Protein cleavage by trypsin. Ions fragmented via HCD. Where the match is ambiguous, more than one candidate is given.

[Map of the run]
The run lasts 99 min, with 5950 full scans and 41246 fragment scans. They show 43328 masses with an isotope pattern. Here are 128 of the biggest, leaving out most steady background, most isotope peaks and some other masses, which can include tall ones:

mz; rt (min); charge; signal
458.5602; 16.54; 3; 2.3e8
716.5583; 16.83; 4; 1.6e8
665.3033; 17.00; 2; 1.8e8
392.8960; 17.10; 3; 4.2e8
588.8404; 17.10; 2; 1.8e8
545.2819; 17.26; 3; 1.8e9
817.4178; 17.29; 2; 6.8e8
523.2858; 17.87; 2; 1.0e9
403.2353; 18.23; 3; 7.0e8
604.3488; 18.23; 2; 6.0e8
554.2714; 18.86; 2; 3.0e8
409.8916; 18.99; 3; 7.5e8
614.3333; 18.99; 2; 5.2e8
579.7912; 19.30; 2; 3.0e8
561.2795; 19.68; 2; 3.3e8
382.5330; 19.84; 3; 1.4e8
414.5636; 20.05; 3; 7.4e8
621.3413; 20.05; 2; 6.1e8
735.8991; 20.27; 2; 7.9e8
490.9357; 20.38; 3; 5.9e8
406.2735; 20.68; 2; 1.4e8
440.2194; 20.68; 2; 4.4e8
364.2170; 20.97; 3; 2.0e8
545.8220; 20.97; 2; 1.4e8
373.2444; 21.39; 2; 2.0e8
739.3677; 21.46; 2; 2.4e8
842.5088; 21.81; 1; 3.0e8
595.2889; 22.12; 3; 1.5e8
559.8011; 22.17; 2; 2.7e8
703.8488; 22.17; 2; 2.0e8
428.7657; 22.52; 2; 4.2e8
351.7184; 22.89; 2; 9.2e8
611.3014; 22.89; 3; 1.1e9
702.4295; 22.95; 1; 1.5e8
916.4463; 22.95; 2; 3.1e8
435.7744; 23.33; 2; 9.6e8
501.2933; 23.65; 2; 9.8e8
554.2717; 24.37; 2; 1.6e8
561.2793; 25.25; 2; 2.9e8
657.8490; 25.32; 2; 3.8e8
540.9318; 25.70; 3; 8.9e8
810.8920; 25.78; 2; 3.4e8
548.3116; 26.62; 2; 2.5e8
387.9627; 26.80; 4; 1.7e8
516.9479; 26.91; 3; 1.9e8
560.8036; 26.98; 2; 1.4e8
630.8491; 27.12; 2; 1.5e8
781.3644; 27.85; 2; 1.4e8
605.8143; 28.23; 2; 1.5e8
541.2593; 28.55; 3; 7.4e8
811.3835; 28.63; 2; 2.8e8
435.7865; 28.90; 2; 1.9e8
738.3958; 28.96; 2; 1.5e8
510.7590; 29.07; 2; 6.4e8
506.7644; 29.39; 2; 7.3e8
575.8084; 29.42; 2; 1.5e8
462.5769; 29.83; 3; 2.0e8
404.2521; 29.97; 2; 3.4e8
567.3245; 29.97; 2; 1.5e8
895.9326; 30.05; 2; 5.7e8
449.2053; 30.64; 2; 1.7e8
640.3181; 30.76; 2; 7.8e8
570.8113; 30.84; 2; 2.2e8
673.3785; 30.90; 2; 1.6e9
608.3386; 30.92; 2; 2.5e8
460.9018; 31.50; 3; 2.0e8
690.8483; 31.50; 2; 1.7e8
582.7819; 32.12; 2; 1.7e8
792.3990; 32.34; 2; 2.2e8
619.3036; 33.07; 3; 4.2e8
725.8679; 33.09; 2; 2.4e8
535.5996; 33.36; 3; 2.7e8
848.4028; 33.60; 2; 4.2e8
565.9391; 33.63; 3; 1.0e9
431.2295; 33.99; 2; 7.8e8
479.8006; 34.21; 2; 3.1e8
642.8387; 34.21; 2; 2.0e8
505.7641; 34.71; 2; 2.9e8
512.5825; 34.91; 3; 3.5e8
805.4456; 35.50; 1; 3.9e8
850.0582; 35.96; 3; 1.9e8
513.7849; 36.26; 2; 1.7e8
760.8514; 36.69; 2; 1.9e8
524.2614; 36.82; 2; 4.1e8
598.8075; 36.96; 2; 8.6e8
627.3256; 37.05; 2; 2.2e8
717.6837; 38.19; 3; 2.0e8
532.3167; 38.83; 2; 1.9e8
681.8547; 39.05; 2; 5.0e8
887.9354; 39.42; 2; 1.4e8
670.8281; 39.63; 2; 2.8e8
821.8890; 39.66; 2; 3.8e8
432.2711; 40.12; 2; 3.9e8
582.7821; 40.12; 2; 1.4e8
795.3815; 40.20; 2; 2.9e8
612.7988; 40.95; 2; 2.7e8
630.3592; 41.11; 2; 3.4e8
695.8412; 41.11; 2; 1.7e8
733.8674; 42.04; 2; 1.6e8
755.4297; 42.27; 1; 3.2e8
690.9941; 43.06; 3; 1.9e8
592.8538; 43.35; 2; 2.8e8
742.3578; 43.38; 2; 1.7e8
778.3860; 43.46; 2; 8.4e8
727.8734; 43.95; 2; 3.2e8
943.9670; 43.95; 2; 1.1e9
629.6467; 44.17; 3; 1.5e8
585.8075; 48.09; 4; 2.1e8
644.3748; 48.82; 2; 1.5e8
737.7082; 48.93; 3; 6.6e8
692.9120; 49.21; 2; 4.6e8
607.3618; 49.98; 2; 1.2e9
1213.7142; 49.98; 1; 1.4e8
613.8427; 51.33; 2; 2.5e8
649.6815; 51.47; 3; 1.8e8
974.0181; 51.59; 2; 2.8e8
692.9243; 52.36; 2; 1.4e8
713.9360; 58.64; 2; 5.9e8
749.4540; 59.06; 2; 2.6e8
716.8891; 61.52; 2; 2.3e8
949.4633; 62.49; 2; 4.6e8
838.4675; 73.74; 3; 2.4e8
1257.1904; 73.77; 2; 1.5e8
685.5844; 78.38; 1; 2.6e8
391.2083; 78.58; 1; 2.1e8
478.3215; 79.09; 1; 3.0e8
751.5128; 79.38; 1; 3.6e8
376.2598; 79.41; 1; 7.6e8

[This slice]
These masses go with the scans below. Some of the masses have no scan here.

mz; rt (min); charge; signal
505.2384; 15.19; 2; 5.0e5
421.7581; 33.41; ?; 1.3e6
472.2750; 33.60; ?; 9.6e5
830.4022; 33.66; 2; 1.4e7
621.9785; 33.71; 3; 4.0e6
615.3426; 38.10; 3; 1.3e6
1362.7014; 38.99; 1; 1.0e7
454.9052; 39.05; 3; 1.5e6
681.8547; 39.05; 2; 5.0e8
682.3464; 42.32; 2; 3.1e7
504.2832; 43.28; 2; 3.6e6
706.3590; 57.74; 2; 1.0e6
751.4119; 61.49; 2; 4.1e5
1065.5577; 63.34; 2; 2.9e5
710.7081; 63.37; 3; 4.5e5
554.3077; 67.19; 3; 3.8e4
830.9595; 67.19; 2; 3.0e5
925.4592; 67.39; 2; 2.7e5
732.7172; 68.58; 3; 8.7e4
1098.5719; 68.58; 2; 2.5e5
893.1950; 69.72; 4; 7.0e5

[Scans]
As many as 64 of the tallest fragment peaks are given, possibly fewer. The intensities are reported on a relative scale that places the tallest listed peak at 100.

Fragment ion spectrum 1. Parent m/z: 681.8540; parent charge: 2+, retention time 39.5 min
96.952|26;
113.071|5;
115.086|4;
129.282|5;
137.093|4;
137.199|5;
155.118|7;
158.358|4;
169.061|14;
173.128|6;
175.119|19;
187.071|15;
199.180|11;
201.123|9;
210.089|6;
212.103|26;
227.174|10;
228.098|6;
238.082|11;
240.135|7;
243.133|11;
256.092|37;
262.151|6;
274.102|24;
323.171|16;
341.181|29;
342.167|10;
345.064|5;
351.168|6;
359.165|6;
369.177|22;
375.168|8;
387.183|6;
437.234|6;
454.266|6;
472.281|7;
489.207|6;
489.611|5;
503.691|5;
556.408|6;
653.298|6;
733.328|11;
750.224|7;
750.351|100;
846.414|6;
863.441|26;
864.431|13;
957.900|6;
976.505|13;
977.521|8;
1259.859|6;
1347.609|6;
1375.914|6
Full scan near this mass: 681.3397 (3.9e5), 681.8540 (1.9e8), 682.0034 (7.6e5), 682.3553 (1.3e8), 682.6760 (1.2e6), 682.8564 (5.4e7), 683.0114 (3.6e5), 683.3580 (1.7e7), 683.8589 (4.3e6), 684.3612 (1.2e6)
Potential peptides:
* EGSLLLPNYNSR 99%
Interpreted peaks:
mz,ion
750.351,y6
256.092,b3-H2O
212.103,PN internal
863.441,y7
274.102,b3
369.177,b4-H2O
175.119,y1
187.071,b2
169.061,b2-H2O
976.505,y8
199.180,LL-CO internal
733.328,y6-NH3
227.174,LL internal
201.123,SL internal
375.168,PNY internal
846.414,y7-NH3
489.207,PNYN internal
387.183,b4
653.298,y5
262.151,y2
359.165,y3-NH3
173.128,SL-CO internal

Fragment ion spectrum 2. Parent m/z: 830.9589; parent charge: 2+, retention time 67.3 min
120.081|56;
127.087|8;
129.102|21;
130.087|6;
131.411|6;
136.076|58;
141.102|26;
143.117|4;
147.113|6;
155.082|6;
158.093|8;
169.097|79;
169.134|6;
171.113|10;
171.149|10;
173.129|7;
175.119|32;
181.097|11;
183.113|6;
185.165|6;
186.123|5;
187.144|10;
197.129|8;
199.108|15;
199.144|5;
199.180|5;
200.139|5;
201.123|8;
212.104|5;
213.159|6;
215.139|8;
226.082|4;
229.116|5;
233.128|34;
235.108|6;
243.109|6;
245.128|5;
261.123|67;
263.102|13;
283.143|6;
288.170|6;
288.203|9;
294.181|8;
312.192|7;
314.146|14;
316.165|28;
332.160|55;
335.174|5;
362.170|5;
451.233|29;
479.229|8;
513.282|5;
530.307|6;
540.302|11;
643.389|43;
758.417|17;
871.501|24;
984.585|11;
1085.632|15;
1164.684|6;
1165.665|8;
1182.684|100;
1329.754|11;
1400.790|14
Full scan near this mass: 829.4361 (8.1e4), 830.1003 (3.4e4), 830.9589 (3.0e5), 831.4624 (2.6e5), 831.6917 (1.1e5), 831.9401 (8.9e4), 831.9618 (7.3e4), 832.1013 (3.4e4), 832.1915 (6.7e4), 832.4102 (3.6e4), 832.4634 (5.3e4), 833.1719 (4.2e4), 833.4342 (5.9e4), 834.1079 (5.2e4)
Potential peptides:
* YPAFPTILDINQIR 99%
Interpreted peaks:
mz,ion
1182.684,y10
169.097,PA internal
261.123,b2
136.076,imm. Y
120.081,imm. F
332.160,b3
643.389,y5
233.128,a2
175.119,y1
451.233,a4
316.165,PAF internal
141.102,PA-CO internal
871.501,y7
758.417,y6
1085.632,y9
199.108,PT internal
1400.790,y12
181.097,PT-H2O internal
1329.754,y11
540.302,PTILD internal
984.585,y8
187.144,TI-CO internal
171.113,PT-CO internal
288.203,y2
294.181,PTI-H2O internal
201.123,LD-CO internal
479.229,b4
1165.665,y10-NH3
215.139,TI internal
197.129,TI-H2O internal
158.093,y1-NH3
312.192,PTI internal
1164.684,y10-H2O
530.307,y4
243.109,NQ internal
229.116,LD internal
513.282,y4-NH3
245.128,FP internal

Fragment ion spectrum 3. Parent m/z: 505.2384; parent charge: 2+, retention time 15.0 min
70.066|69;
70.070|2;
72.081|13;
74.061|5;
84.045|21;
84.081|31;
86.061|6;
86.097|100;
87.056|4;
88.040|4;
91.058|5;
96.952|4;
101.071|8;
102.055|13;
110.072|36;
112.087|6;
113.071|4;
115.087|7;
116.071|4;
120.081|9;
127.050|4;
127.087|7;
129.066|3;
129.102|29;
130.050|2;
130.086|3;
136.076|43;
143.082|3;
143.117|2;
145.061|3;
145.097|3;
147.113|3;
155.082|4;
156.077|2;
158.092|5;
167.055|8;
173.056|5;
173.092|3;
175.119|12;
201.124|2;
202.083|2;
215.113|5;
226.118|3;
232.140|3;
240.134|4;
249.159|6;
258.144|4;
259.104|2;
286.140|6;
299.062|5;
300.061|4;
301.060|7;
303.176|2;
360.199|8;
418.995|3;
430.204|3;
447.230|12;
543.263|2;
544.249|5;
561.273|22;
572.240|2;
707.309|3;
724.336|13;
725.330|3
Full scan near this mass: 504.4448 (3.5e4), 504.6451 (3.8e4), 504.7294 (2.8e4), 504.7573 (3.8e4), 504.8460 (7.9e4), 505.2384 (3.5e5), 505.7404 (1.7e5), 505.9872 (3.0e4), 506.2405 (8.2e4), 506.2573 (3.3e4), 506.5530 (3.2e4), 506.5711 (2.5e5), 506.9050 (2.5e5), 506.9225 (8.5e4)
Potential peptides:
* GDLYNSGAGR 99%
Interpreted peaks:
mz,ion
86.097,imm. L/I
136.076,imm. Y
561.273,y6
724.336,y7
447.230,y5
175.119,y1
360.199,y4
101.071,GA-CO internal
286.140,b3
112.087,imm. R-NH3
544.249,y6-NH3
158.092,y1-NH3
215.113,y2-NH3
173.056,b2
258.144,a3
87.056,imm. N
88.040,imm. D
145.061,a2
232.140,y2
129.066,GA internal
430.204,y5-NH3
543.263,y6-H2O
202.083,NS internal
303.176,y3
259.104,NSG internal

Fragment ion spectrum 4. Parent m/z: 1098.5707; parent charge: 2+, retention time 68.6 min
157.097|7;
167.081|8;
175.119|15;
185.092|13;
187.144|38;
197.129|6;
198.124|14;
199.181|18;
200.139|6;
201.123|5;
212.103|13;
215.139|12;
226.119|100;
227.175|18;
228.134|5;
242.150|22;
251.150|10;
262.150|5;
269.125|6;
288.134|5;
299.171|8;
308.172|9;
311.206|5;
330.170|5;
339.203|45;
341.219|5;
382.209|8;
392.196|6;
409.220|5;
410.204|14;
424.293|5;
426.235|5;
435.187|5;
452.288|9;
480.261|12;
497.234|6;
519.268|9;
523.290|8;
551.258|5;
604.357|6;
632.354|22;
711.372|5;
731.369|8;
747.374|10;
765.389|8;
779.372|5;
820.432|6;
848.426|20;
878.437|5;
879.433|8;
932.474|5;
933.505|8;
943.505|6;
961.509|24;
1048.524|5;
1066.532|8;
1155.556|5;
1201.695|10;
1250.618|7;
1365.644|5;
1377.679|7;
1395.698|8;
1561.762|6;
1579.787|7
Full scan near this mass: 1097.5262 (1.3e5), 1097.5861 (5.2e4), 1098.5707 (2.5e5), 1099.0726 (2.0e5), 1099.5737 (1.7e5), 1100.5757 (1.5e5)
Potential peptides:
* TIDPNGLHLPSYSPSPQLIF 90%
Interpreted peaks:
mz,ion
339.203,PQL internal
187.144,a2
961.509,b9
632.354,PNGLHL internal
848.426,b8
410.204,PSPQ internal
215.139,b2
519.268,PNGLH internal
308.172,GLH internal
452.288,PQLI internal
523.290,PSPQL internal
1395.698,b13
382.209,PNGL internal
1377.679,b13-H2O
1579.787,b15
269.125,PNG internal
197.129,b2-H2O
820.432,a8
1561.762,b15-H2O
943.505,b9-H2O
330.170,b3
435.187,PSYS internal
711.372,b7
426.235,SPQL internal

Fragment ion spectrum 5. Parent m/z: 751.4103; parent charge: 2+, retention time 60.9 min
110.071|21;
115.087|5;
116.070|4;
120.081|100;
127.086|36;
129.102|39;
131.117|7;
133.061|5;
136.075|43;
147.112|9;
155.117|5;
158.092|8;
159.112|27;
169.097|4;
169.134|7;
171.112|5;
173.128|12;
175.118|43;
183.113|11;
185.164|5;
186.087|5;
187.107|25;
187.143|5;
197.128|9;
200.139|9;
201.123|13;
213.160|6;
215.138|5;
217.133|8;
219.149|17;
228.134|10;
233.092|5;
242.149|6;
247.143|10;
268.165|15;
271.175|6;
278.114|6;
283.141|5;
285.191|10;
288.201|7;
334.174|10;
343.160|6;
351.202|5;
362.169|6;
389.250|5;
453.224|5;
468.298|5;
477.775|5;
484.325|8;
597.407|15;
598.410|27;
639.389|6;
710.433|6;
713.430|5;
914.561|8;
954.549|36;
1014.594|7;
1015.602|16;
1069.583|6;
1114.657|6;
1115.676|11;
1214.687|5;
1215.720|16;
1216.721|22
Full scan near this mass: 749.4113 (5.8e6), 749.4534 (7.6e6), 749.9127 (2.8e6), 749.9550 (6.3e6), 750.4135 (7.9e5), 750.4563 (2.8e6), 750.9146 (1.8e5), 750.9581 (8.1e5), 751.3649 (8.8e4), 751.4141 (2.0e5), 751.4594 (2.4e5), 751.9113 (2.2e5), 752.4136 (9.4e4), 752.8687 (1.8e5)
Potential peptides:
* SVFVDPFAHITLR 99%
Interpreted peaks:
mz,ion
120.081,imm. F
175.118,y1
954.549,y8
159.112,a2
187.107,b2
110.071,imm. H
334.174,b3
484.325,y4-H2O
158.092,y1-NH3
288.201,y2
710.433,y6
271.175,y2-NH3
362.169,FVD internal
1069.583,y9
639.389,y5
453.224,PFAH internal
477.775,y8^2
389.250,y3
169.097,b2-H2O

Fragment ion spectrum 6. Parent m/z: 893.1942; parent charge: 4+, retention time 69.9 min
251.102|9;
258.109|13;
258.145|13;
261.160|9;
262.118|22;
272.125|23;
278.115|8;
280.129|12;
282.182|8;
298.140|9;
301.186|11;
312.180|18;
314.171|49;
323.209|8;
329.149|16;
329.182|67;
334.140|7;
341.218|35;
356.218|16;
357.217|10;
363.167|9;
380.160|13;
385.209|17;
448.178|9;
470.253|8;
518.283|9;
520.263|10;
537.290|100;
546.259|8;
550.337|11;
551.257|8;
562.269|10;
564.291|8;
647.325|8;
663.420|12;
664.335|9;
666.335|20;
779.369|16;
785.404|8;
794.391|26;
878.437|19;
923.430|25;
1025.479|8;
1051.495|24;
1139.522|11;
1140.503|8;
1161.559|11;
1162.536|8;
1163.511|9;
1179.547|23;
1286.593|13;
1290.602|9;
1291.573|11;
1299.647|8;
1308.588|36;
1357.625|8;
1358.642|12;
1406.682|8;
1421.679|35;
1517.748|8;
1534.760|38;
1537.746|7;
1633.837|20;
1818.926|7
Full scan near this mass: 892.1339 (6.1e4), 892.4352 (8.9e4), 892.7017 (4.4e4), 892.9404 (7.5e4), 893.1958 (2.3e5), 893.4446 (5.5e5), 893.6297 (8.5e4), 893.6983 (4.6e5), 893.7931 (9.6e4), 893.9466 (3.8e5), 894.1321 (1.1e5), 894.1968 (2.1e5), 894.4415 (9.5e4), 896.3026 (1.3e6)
Potential peptides:
* NILEAAFNTNYEEIEK[+57.0215]VLLEQQEQEPQHR 45%
* NILEAAFNTNYEEIE[+57.0215]KVLLEQQEQEPQHR 10%
* NILEAAFNTNYE[+57.0215]EIEKVLLEQQEQEPQHR 10%
* NILEAAFNTNYEE[+57.0215]IEKVLLEQQEQEPQHR 10%
Localization is not certain.
Interpreted peaks, assuming the first:
mz,ion
537.290,y4
314.171,LEA internal
1534.760,y12
1308.588,y10
341.218,b3
1421.679,y11
794.391,y6
923.430,y7
1051.495,y8
1179.547,y9
272.125,EAA internal
262.118,FN internal
666.335,y5
1633.837,y13
312.180,y2
385.209,LEAA internal
356.218,ILE internal
258.109,EQ internal
1291.573,y10-NH3
1161.559,y9-H2O
520.263,y4-NH3
1290.602,y10-H2O
363.167,FNT internal
470.253,b4
323.209,b3-H2O
1162.536,y9-NH3
1517.748,y12-NH3
278.115,NY internal
1818.926,y14

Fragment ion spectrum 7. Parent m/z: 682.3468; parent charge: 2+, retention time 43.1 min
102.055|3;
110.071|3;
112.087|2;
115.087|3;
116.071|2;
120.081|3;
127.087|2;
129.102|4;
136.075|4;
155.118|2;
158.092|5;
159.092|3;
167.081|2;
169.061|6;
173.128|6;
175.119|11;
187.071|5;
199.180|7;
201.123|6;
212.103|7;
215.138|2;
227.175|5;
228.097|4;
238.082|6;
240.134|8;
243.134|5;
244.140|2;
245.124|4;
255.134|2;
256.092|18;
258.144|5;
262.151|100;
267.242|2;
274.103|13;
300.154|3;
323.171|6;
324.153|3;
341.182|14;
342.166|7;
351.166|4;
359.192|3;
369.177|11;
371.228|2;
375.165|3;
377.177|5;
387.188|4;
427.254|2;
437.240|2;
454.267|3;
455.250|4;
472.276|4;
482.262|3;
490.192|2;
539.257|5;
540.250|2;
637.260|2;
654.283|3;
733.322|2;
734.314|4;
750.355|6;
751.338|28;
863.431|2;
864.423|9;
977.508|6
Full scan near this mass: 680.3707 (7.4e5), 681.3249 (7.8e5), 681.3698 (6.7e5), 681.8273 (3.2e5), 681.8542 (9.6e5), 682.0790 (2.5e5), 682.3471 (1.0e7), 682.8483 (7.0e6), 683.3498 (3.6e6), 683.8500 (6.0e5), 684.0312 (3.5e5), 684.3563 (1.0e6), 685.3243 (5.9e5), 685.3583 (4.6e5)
Relative to scan 1, the neutral mass is about 0.99 Da heavier. The peaks in common include scan 1's b2, b3, b4, y1 and y2. Moved by the same mass: scan 1's y5 to 654.283, y6 to 751.338, y7 to 864.423, y8 to 977.508.
Potential peptides:
* EGSLLLPNYN[+0.9840]SR 99%
Interpreted peaks:
mz,ion
262.151,y2
751.338,y6
256.092,b3-H2O
274.103,b3
175.119,y1
369.177,b4-H2O
864.423,y7
240.134,GSL-H2O internal
199.180,LL-CO internal
212.103,PN internal
169.061,b2-H2O
173.128,SL-CO internal
201.123,SL internal
977.508,y8
227.175,LL internal
377.177,y3
258.144,GSL internal
187.071,b2
158.092,y1-NH3
245.124,y2-NH3
387.188,b4
136.075,imm. Y
734.314,y6-NH3
359.192,a4
654.283,y5
102.055,a1
482.262,b5-H2O
375.165,PNY internal
112.087,imm. R-NH3
244.140,y2-H2O
733.322,y6-H2O
490.192,PNYN[+0.9840] internal
371.228,GSLL internal
637.260,y5-NH3

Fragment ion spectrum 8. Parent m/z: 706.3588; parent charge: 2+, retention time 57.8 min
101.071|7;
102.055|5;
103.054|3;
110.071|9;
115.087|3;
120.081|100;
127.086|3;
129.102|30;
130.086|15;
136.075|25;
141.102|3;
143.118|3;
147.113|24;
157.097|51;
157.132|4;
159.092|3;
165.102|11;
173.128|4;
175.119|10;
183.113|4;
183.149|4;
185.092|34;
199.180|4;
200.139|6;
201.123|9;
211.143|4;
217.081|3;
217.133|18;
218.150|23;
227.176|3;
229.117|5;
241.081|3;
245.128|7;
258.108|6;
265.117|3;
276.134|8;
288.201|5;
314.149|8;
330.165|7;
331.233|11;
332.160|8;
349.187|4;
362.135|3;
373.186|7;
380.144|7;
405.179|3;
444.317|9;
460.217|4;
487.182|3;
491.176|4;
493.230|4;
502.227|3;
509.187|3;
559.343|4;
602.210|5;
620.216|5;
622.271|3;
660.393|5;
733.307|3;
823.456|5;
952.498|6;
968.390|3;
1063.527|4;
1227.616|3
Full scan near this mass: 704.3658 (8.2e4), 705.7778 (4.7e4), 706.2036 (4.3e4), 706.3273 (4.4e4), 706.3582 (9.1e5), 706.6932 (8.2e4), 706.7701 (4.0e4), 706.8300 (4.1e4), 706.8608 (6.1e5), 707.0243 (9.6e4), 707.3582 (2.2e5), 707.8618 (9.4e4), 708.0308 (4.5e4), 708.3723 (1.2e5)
Potential peptides:
* SPFQEYTDLLAK 99%
Interpreted peaks:
mz,ion
120.081,imm. F
157.097,a2
185.092,b2
129.102,y1-H2O
136.075,imm. Y
147.113,y1
218.150,y2
217.133,PF-CO internal
130.086,y1-NH3
331.233,y3
444.317,y4
201.123,y2-NH3
276.134,FQ internal
314.149,b3-H2O
332.160,b3
245.128,PF internal
101.071,imm. Q
380.144,YTD internal
373.186,PFQ internal
330.165,TDL internal
200.139,y2-H2O
952.498,y8
258.108,QE internal
660.393,y6
823.456,y7
229.117,DL internal
102.055,imm. E
1063.527,y9-NH3
199.180,LL-CO internal
460.217,b4
559.343,y5
493.230,YTDL internal
217.081,TD internal
509.187,EYTD internal
227.176,LL internal
405.179,FQE internal
968.390,b8
1227.616,y10
265.117,YT internal
362.135,YTD-H2O internal
502.227,PFQE internal

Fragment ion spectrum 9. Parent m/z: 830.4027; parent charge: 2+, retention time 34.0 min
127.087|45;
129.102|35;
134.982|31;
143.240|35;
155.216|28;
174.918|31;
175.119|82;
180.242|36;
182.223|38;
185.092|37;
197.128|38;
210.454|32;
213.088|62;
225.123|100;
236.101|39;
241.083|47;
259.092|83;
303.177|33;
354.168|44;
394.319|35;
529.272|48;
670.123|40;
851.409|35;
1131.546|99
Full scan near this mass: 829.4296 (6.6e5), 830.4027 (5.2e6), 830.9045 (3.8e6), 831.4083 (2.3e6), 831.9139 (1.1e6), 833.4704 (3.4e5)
Potential peptides:
* IGPSSSPDIYNPEAGR 75%
Interpreted peaks:
mz,ion
1131.546,b11
175.119,y1
529.272,b6
303.177,y3

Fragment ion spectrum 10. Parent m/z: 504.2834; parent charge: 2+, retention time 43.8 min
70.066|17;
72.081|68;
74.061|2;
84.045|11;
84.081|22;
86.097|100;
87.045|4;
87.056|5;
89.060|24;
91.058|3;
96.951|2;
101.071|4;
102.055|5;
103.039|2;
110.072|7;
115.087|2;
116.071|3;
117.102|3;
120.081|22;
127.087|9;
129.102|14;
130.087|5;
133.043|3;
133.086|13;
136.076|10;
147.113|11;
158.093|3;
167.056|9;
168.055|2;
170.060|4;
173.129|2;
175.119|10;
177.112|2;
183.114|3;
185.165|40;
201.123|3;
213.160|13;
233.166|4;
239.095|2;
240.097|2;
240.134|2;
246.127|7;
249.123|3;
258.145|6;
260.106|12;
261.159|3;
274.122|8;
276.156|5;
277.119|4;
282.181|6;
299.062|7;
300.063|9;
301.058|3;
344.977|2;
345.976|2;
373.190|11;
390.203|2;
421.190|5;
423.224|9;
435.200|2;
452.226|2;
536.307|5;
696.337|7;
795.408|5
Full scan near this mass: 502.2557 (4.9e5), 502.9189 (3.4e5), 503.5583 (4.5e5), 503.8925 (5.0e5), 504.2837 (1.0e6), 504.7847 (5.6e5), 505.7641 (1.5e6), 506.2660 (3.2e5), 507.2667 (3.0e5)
Potential peptides:
* VLVC[+57.0215]LFEK 99%
Interpreted peaks:
mz,ion
86.097,imm. L/I
72.081,imm. V
185.165,a2
120.081,imm. F
84.081,imm. K-NH3
129.102,y1-H2O
213.160,b2
260.106,VC[+57.0215] internal
373.190,LVC[+57.0215] internal
147.113,y1
84.045,imm. E-H2O
423.224,y3
274.122,C[+57.0215]L internal
246.127,C[+57.0215]L-CO internal
696.337,y5
258.145,y2-H2O
102.055,imm. E
421.190,C[+57.0215]LF internal
795.408,y6
536.307,y4
130.087,y1-NH3
276.156,y2
277.119,FE internal
233.166,LF-CO internal
133.043,imm. C(cam)
261.159,LF internal
249.123,FE-CO internal
390.203,LFE internal

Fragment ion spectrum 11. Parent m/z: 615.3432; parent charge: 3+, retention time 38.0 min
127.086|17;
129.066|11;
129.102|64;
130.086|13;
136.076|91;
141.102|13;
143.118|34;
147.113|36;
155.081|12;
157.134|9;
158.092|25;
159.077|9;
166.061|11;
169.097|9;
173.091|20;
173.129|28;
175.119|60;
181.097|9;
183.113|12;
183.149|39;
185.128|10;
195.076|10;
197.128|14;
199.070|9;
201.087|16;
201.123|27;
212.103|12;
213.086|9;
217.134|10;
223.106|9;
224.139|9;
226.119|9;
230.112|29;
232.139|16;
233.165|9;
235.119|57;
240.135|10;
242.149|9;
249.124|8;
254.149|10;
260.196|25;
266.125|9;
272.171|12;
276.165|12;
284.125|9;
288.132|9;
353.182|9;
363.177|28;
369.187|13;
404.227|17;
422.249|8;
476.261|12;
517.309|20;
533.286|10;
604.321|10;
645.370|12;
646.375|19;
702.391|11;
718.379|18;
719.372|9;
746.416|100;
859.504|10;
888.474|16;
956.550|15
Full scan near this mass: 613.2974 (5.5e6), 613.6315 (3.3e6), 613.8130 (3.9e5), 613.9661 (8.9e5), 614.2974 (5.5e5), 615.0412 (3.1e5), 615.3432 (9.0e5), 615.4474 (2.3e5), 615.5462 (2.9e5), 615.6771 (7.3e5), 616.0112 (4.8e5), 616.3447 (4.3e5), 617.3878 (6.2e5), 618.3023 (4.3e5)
Potential peptides:
* GLPHQIQNPITQIQTR 99%
Interpreted peaks:
mz,ion
746.416,y6
175.119,y1
143.118,a2
363.177,PHQ internal
158.092,y1-NH3
517.309,y4
646.375,b6
404.227,y3
888.474,b8
956.550,y8
276.165,y2
645.370,y5
476.261,LPHQ internal
604.321,PHQIQ internal
859.504,y7
533.286,b5

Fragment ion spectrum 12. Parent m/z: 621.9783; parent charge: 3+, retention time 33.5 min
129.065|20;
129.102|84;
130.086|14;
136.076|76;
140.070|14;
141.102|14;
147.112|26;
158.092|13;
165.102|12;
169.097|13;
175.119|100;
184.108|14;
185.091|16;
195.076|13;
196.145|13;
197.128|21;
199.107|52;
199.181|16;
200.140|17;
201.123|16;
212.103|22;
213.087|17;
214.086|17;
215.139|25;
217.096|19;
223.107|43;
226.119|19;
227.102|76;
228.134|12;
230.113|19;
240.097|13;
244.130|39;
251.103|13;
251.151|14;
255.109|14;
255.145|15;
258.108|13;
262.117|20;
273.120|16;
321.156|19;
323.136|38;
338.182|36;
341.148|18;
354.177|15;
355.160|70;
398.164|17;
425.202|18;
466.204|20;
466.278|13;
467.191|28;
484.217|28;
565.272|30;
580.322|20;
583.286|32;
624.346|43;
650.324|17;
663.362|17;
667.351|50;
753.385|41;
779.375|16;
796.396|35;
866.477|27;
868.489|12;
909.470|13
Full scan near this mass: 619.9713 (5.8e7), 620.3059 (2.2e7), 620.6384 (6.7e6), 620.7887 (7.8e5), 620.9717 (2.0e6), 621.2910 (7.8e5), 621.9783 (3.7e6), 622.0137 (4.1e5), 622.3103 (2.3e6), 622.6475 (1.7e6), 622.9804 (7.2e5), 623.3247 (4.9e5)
Potential peptides:
* QTQGSVPEQLESAK[+43.0058]YR 90%
Interpreted peaks:
mz,ion
175.119,y1
136.076,imm. Y
355.160,PEQ internal
667.351,y5
244.130,GSV internal
338.182,y2
796.396,y6
583.286,b6-H2O
484.217,b5-H2O
212.103,b2-H2O
580.322,y4
226.119,GSV-H2O internal
321.156,y2-NH3
230.113,b2
341.148,b3-NH3
650.324,y5-NH3
213.087,b2-NH3
398.164,b4-NH3
779.375,y6-NH3
273.120,QGS internal
255.145,y3^2
255.109,QGS-H2O internal
158.092,y1-NH3
909.470,y7

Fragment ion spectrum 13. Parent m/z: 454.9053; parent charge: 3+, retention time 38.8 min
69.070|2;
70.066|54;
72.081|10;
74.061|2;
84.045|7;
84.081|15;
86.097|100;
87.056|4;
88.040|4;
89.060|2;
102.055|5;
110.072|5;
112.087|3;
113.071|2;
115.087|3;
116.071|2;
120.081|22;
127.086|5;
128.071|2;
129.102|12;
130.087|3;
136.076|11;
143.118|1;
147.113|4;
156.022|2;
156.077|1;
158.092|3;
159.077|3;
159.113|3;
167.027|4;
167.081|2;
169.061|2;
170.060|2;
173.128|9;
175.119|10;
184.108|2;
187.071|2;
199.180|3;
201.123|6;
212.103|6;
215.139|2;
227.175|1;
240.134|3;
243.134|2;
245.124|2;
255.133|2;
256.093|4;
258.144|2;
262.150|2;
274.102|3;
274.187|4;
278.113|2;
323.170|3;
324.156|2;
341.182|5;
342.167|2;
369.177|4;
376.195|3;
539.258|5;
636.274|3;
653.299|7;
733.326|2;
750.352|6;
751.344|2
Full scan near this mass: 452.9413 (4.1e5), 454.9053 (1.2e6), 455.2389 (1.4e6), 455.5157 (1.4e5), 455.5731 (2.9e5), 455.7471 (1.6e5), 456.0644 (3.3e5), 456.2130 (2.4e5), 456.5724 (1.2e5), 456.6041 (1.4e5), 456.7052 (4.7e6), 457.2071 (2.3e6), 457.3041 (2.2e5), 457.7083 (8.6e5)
Same neutral mass as scan 1, at another charge. The peaks in common include that scan's b2, b3, y1, y2, y5 and y6.
Potential peptides:
* EGSLLLPNYNSR 99%
Interpreted peaks:
mz,ion
86.097,imm. L/I
70.066,imm. P
136.076,imm. Y
175.119,y1
173.128,SL-CO internal
84.045,imm. E-H2O
653.299,y5
201.123,SL internal
212.103,PN internal
750.352,y6
102.055,a1
539.258,y4
369.177,b4-H2O
87.056,imm. N
256.093,b3-H2O
158.092,y1-NH3
240.134,GSL-H2O internal
636.274,y5-NH3
274.102,b3
199.180,LL-CO internal
112.087,imm. R-NH3
376.195,y3
159.077,a2
169.061,b2-H2O
262.150,y2
733.326,y6-NH3
187.071,b2
245.124,y2-NH3
258.144,GSL internal
278.113,NY internal
184.108,PN-CO internal
227.175,LL internal

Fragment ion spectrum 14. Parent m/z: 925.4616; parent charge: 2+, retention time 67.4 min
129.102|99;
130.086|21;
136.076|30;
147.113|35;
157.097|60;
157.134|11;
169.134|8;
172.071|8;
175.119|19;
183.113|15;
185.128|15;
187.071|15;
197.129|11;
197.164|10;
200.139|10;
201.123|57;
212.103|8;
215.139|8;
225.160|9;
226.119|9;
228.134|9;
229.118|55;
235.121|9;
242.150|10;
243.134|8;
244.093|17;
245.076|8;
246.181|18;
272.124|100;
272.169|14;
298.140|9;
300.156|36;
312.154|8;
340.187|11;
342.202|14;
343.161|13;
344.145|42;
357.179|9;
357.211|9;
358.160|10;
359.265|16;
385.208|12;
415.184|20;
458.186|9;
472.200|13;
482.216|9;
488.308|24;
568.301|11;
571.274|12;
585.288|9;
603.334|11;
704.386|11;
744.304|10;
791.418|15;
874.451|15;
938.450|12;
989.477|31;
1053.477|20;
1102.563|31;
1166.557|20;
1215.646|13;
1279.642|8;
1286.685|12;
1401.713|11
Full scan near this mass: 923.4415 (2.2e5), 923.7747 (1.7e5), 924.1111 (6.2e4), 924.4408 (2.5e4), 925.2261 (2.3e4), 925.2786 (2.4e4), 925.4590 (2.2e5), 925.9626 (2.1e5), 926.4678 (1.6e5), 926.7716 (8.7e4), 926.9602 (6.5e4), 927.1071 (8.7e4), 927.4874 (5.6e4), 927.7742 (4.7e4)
Potential peptides: no confident match

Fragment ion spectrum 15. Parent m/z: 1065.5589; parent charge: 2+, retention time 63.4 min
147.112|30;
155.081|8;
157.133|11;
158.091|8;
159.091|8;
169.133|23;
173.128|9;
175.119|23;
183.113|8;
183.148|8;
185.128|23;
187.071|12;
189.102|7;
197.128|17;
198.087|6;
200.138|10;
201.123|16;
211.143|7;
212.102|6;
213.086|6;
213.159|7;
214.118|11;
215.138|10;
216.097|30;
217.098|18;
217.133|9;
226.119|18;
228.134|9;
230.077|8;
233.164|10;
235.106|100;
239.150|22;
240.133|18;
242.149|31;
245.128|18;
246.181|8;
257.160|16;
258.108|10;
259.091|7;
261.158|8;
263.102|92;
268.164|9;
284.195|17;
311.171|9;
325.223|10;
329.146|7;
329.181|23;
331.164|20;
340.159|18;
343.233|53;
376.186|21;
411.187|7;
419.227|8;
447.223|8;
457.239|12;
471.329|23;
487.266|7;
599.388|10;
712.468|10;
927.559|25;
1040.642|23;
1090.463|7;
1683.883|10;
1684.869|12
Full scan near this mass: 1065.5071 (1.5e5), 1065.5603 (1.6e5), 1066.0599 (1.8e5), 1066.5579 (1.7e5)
Potential peptides:
* N[+0.9840]FLAGEEDNVISQIQKPVK 95%
Interpreted peaks:
mz,ion
235.106,a2
263.102,b2
343.233,y3
242.149,LAG internal
147.112,y1
927.559,y8
1040.642,y9
329.181,ISQ internal
471.329,y4
376.186,b3
457.239,SQIQ internal
712.468,y6
325.223,y3-H2O
1683.883,y15
258.108,AGE internal
599.388,y5
311.171,ISQ-H2O internal
246.181,y2
447.223,b4
419.227,a4
329.146,DNV internal
1090.463,b10

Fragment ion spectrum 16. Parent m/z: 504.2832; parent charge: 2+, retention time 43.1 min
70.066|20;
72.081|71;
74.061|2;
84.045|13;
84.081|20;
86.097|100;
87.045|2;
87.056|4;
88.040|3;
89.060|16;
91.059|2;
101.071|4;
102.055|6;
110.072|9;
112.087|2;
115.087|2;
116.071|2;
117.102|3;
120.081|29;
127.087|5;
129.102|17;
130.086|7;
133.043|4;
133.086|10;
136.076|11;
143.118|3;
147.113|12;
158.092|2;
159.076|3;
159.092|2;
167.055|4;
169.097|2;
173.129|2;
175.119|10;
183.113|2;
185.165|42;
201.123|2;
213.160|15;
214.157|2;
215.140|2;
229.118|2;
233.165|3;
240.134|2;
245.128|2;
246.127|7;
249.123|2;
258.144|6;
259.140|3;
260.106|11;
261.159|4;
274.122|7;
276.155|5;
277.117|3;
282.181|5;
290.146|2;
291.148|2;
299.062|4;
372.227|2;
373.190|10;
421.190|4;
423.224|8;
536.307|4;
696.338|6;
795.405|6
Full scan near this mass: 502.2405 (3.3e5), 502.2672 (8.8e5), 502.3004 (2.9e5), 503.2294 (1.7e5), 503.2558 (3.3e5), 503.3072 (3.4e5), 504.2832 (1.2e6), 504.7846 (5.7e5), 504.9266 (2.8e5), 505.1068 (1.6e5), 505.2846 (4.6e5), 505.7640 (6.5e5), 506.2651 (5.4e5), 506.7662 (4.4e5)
Same precursor as scan 10. Shared peaks include that scan's b2, y1, y2, y3, y4, y5 and y6.
Potential peptides:
* VLVC[+57.0215]LFEK 99%
Interpreted peaks:
mz,ion
86.097,imm. L/I
72.081,imm. V
185.165,a2
120.081,imm. F
84.081,imm. K-NH3
129.102,y1-H2O
213.160,b2
84.045,imm. E-H2O
147.113,y1
260.106,VC[+57.0215] internal
373.190,LVC[+57.0215] internal
423.224,y3
130.086,y1-NH3
246.127,C[+57.0215]L-CO internal
274.122,C[+57.0215]L internal
696.338,y5
795.405,y6
258.144,y2-H2O
102.055,imm. E
276.155,y2
421.190,C[+57.0215]LF internal
133.043,imm. C(cam)
536.307,y4
261.159,LF internal
277.117,FE internal
233.165,LF-CO internal
249.123,FE-CO internal

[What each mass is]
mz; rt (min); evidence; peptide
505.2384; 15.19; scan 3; GDLYNSGAGR
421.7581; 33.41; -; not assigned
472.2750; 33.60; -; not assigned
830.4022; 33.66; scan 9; IGPSSSPDIYNPEAGR (uncertain)
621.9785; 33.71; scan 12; QTQGSVPEQLESAK[+43.0058]YR
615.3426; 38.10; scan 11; GLPHQIQNPITQIQTR
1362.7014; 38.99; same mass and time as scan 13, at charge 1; EGSLLLPNYNSR
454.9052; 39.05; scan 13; EGSLLLPNYNSR
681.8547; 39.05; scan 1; EGSLLLPNYNSR
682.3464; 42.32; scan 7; EGSLLLPNYN[+0.9840]SR
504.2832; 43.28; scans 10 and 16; VLVC[+57.0215]LFEK
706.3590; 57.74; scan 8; SPFQEYTDLLAK
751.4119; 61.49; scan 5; SVFVDPFAHITLR
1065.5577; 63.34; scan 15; N[+0.9840]FLAGEEDNVISQIQKPVK
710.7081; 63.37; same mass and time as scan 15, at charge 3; N[+0.9840]FLAGEEDNVISQIQKPVK
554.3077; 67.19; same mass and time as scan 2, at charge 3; YPAFPTILDINQIR
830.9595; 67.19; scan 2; YPAFPTILDINQIR
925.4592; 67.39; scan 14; not assigned
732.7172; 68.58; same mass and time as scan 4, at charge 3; TIDPNGLHLPSYSPSPQLIF
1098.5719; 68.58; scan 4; TIDPNGLHLPSYSPSPQLIF
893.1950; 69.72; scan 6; NILEAAFNTNYEEIEK[+57.0215]VLLEQQEQEPQHR (only a guess)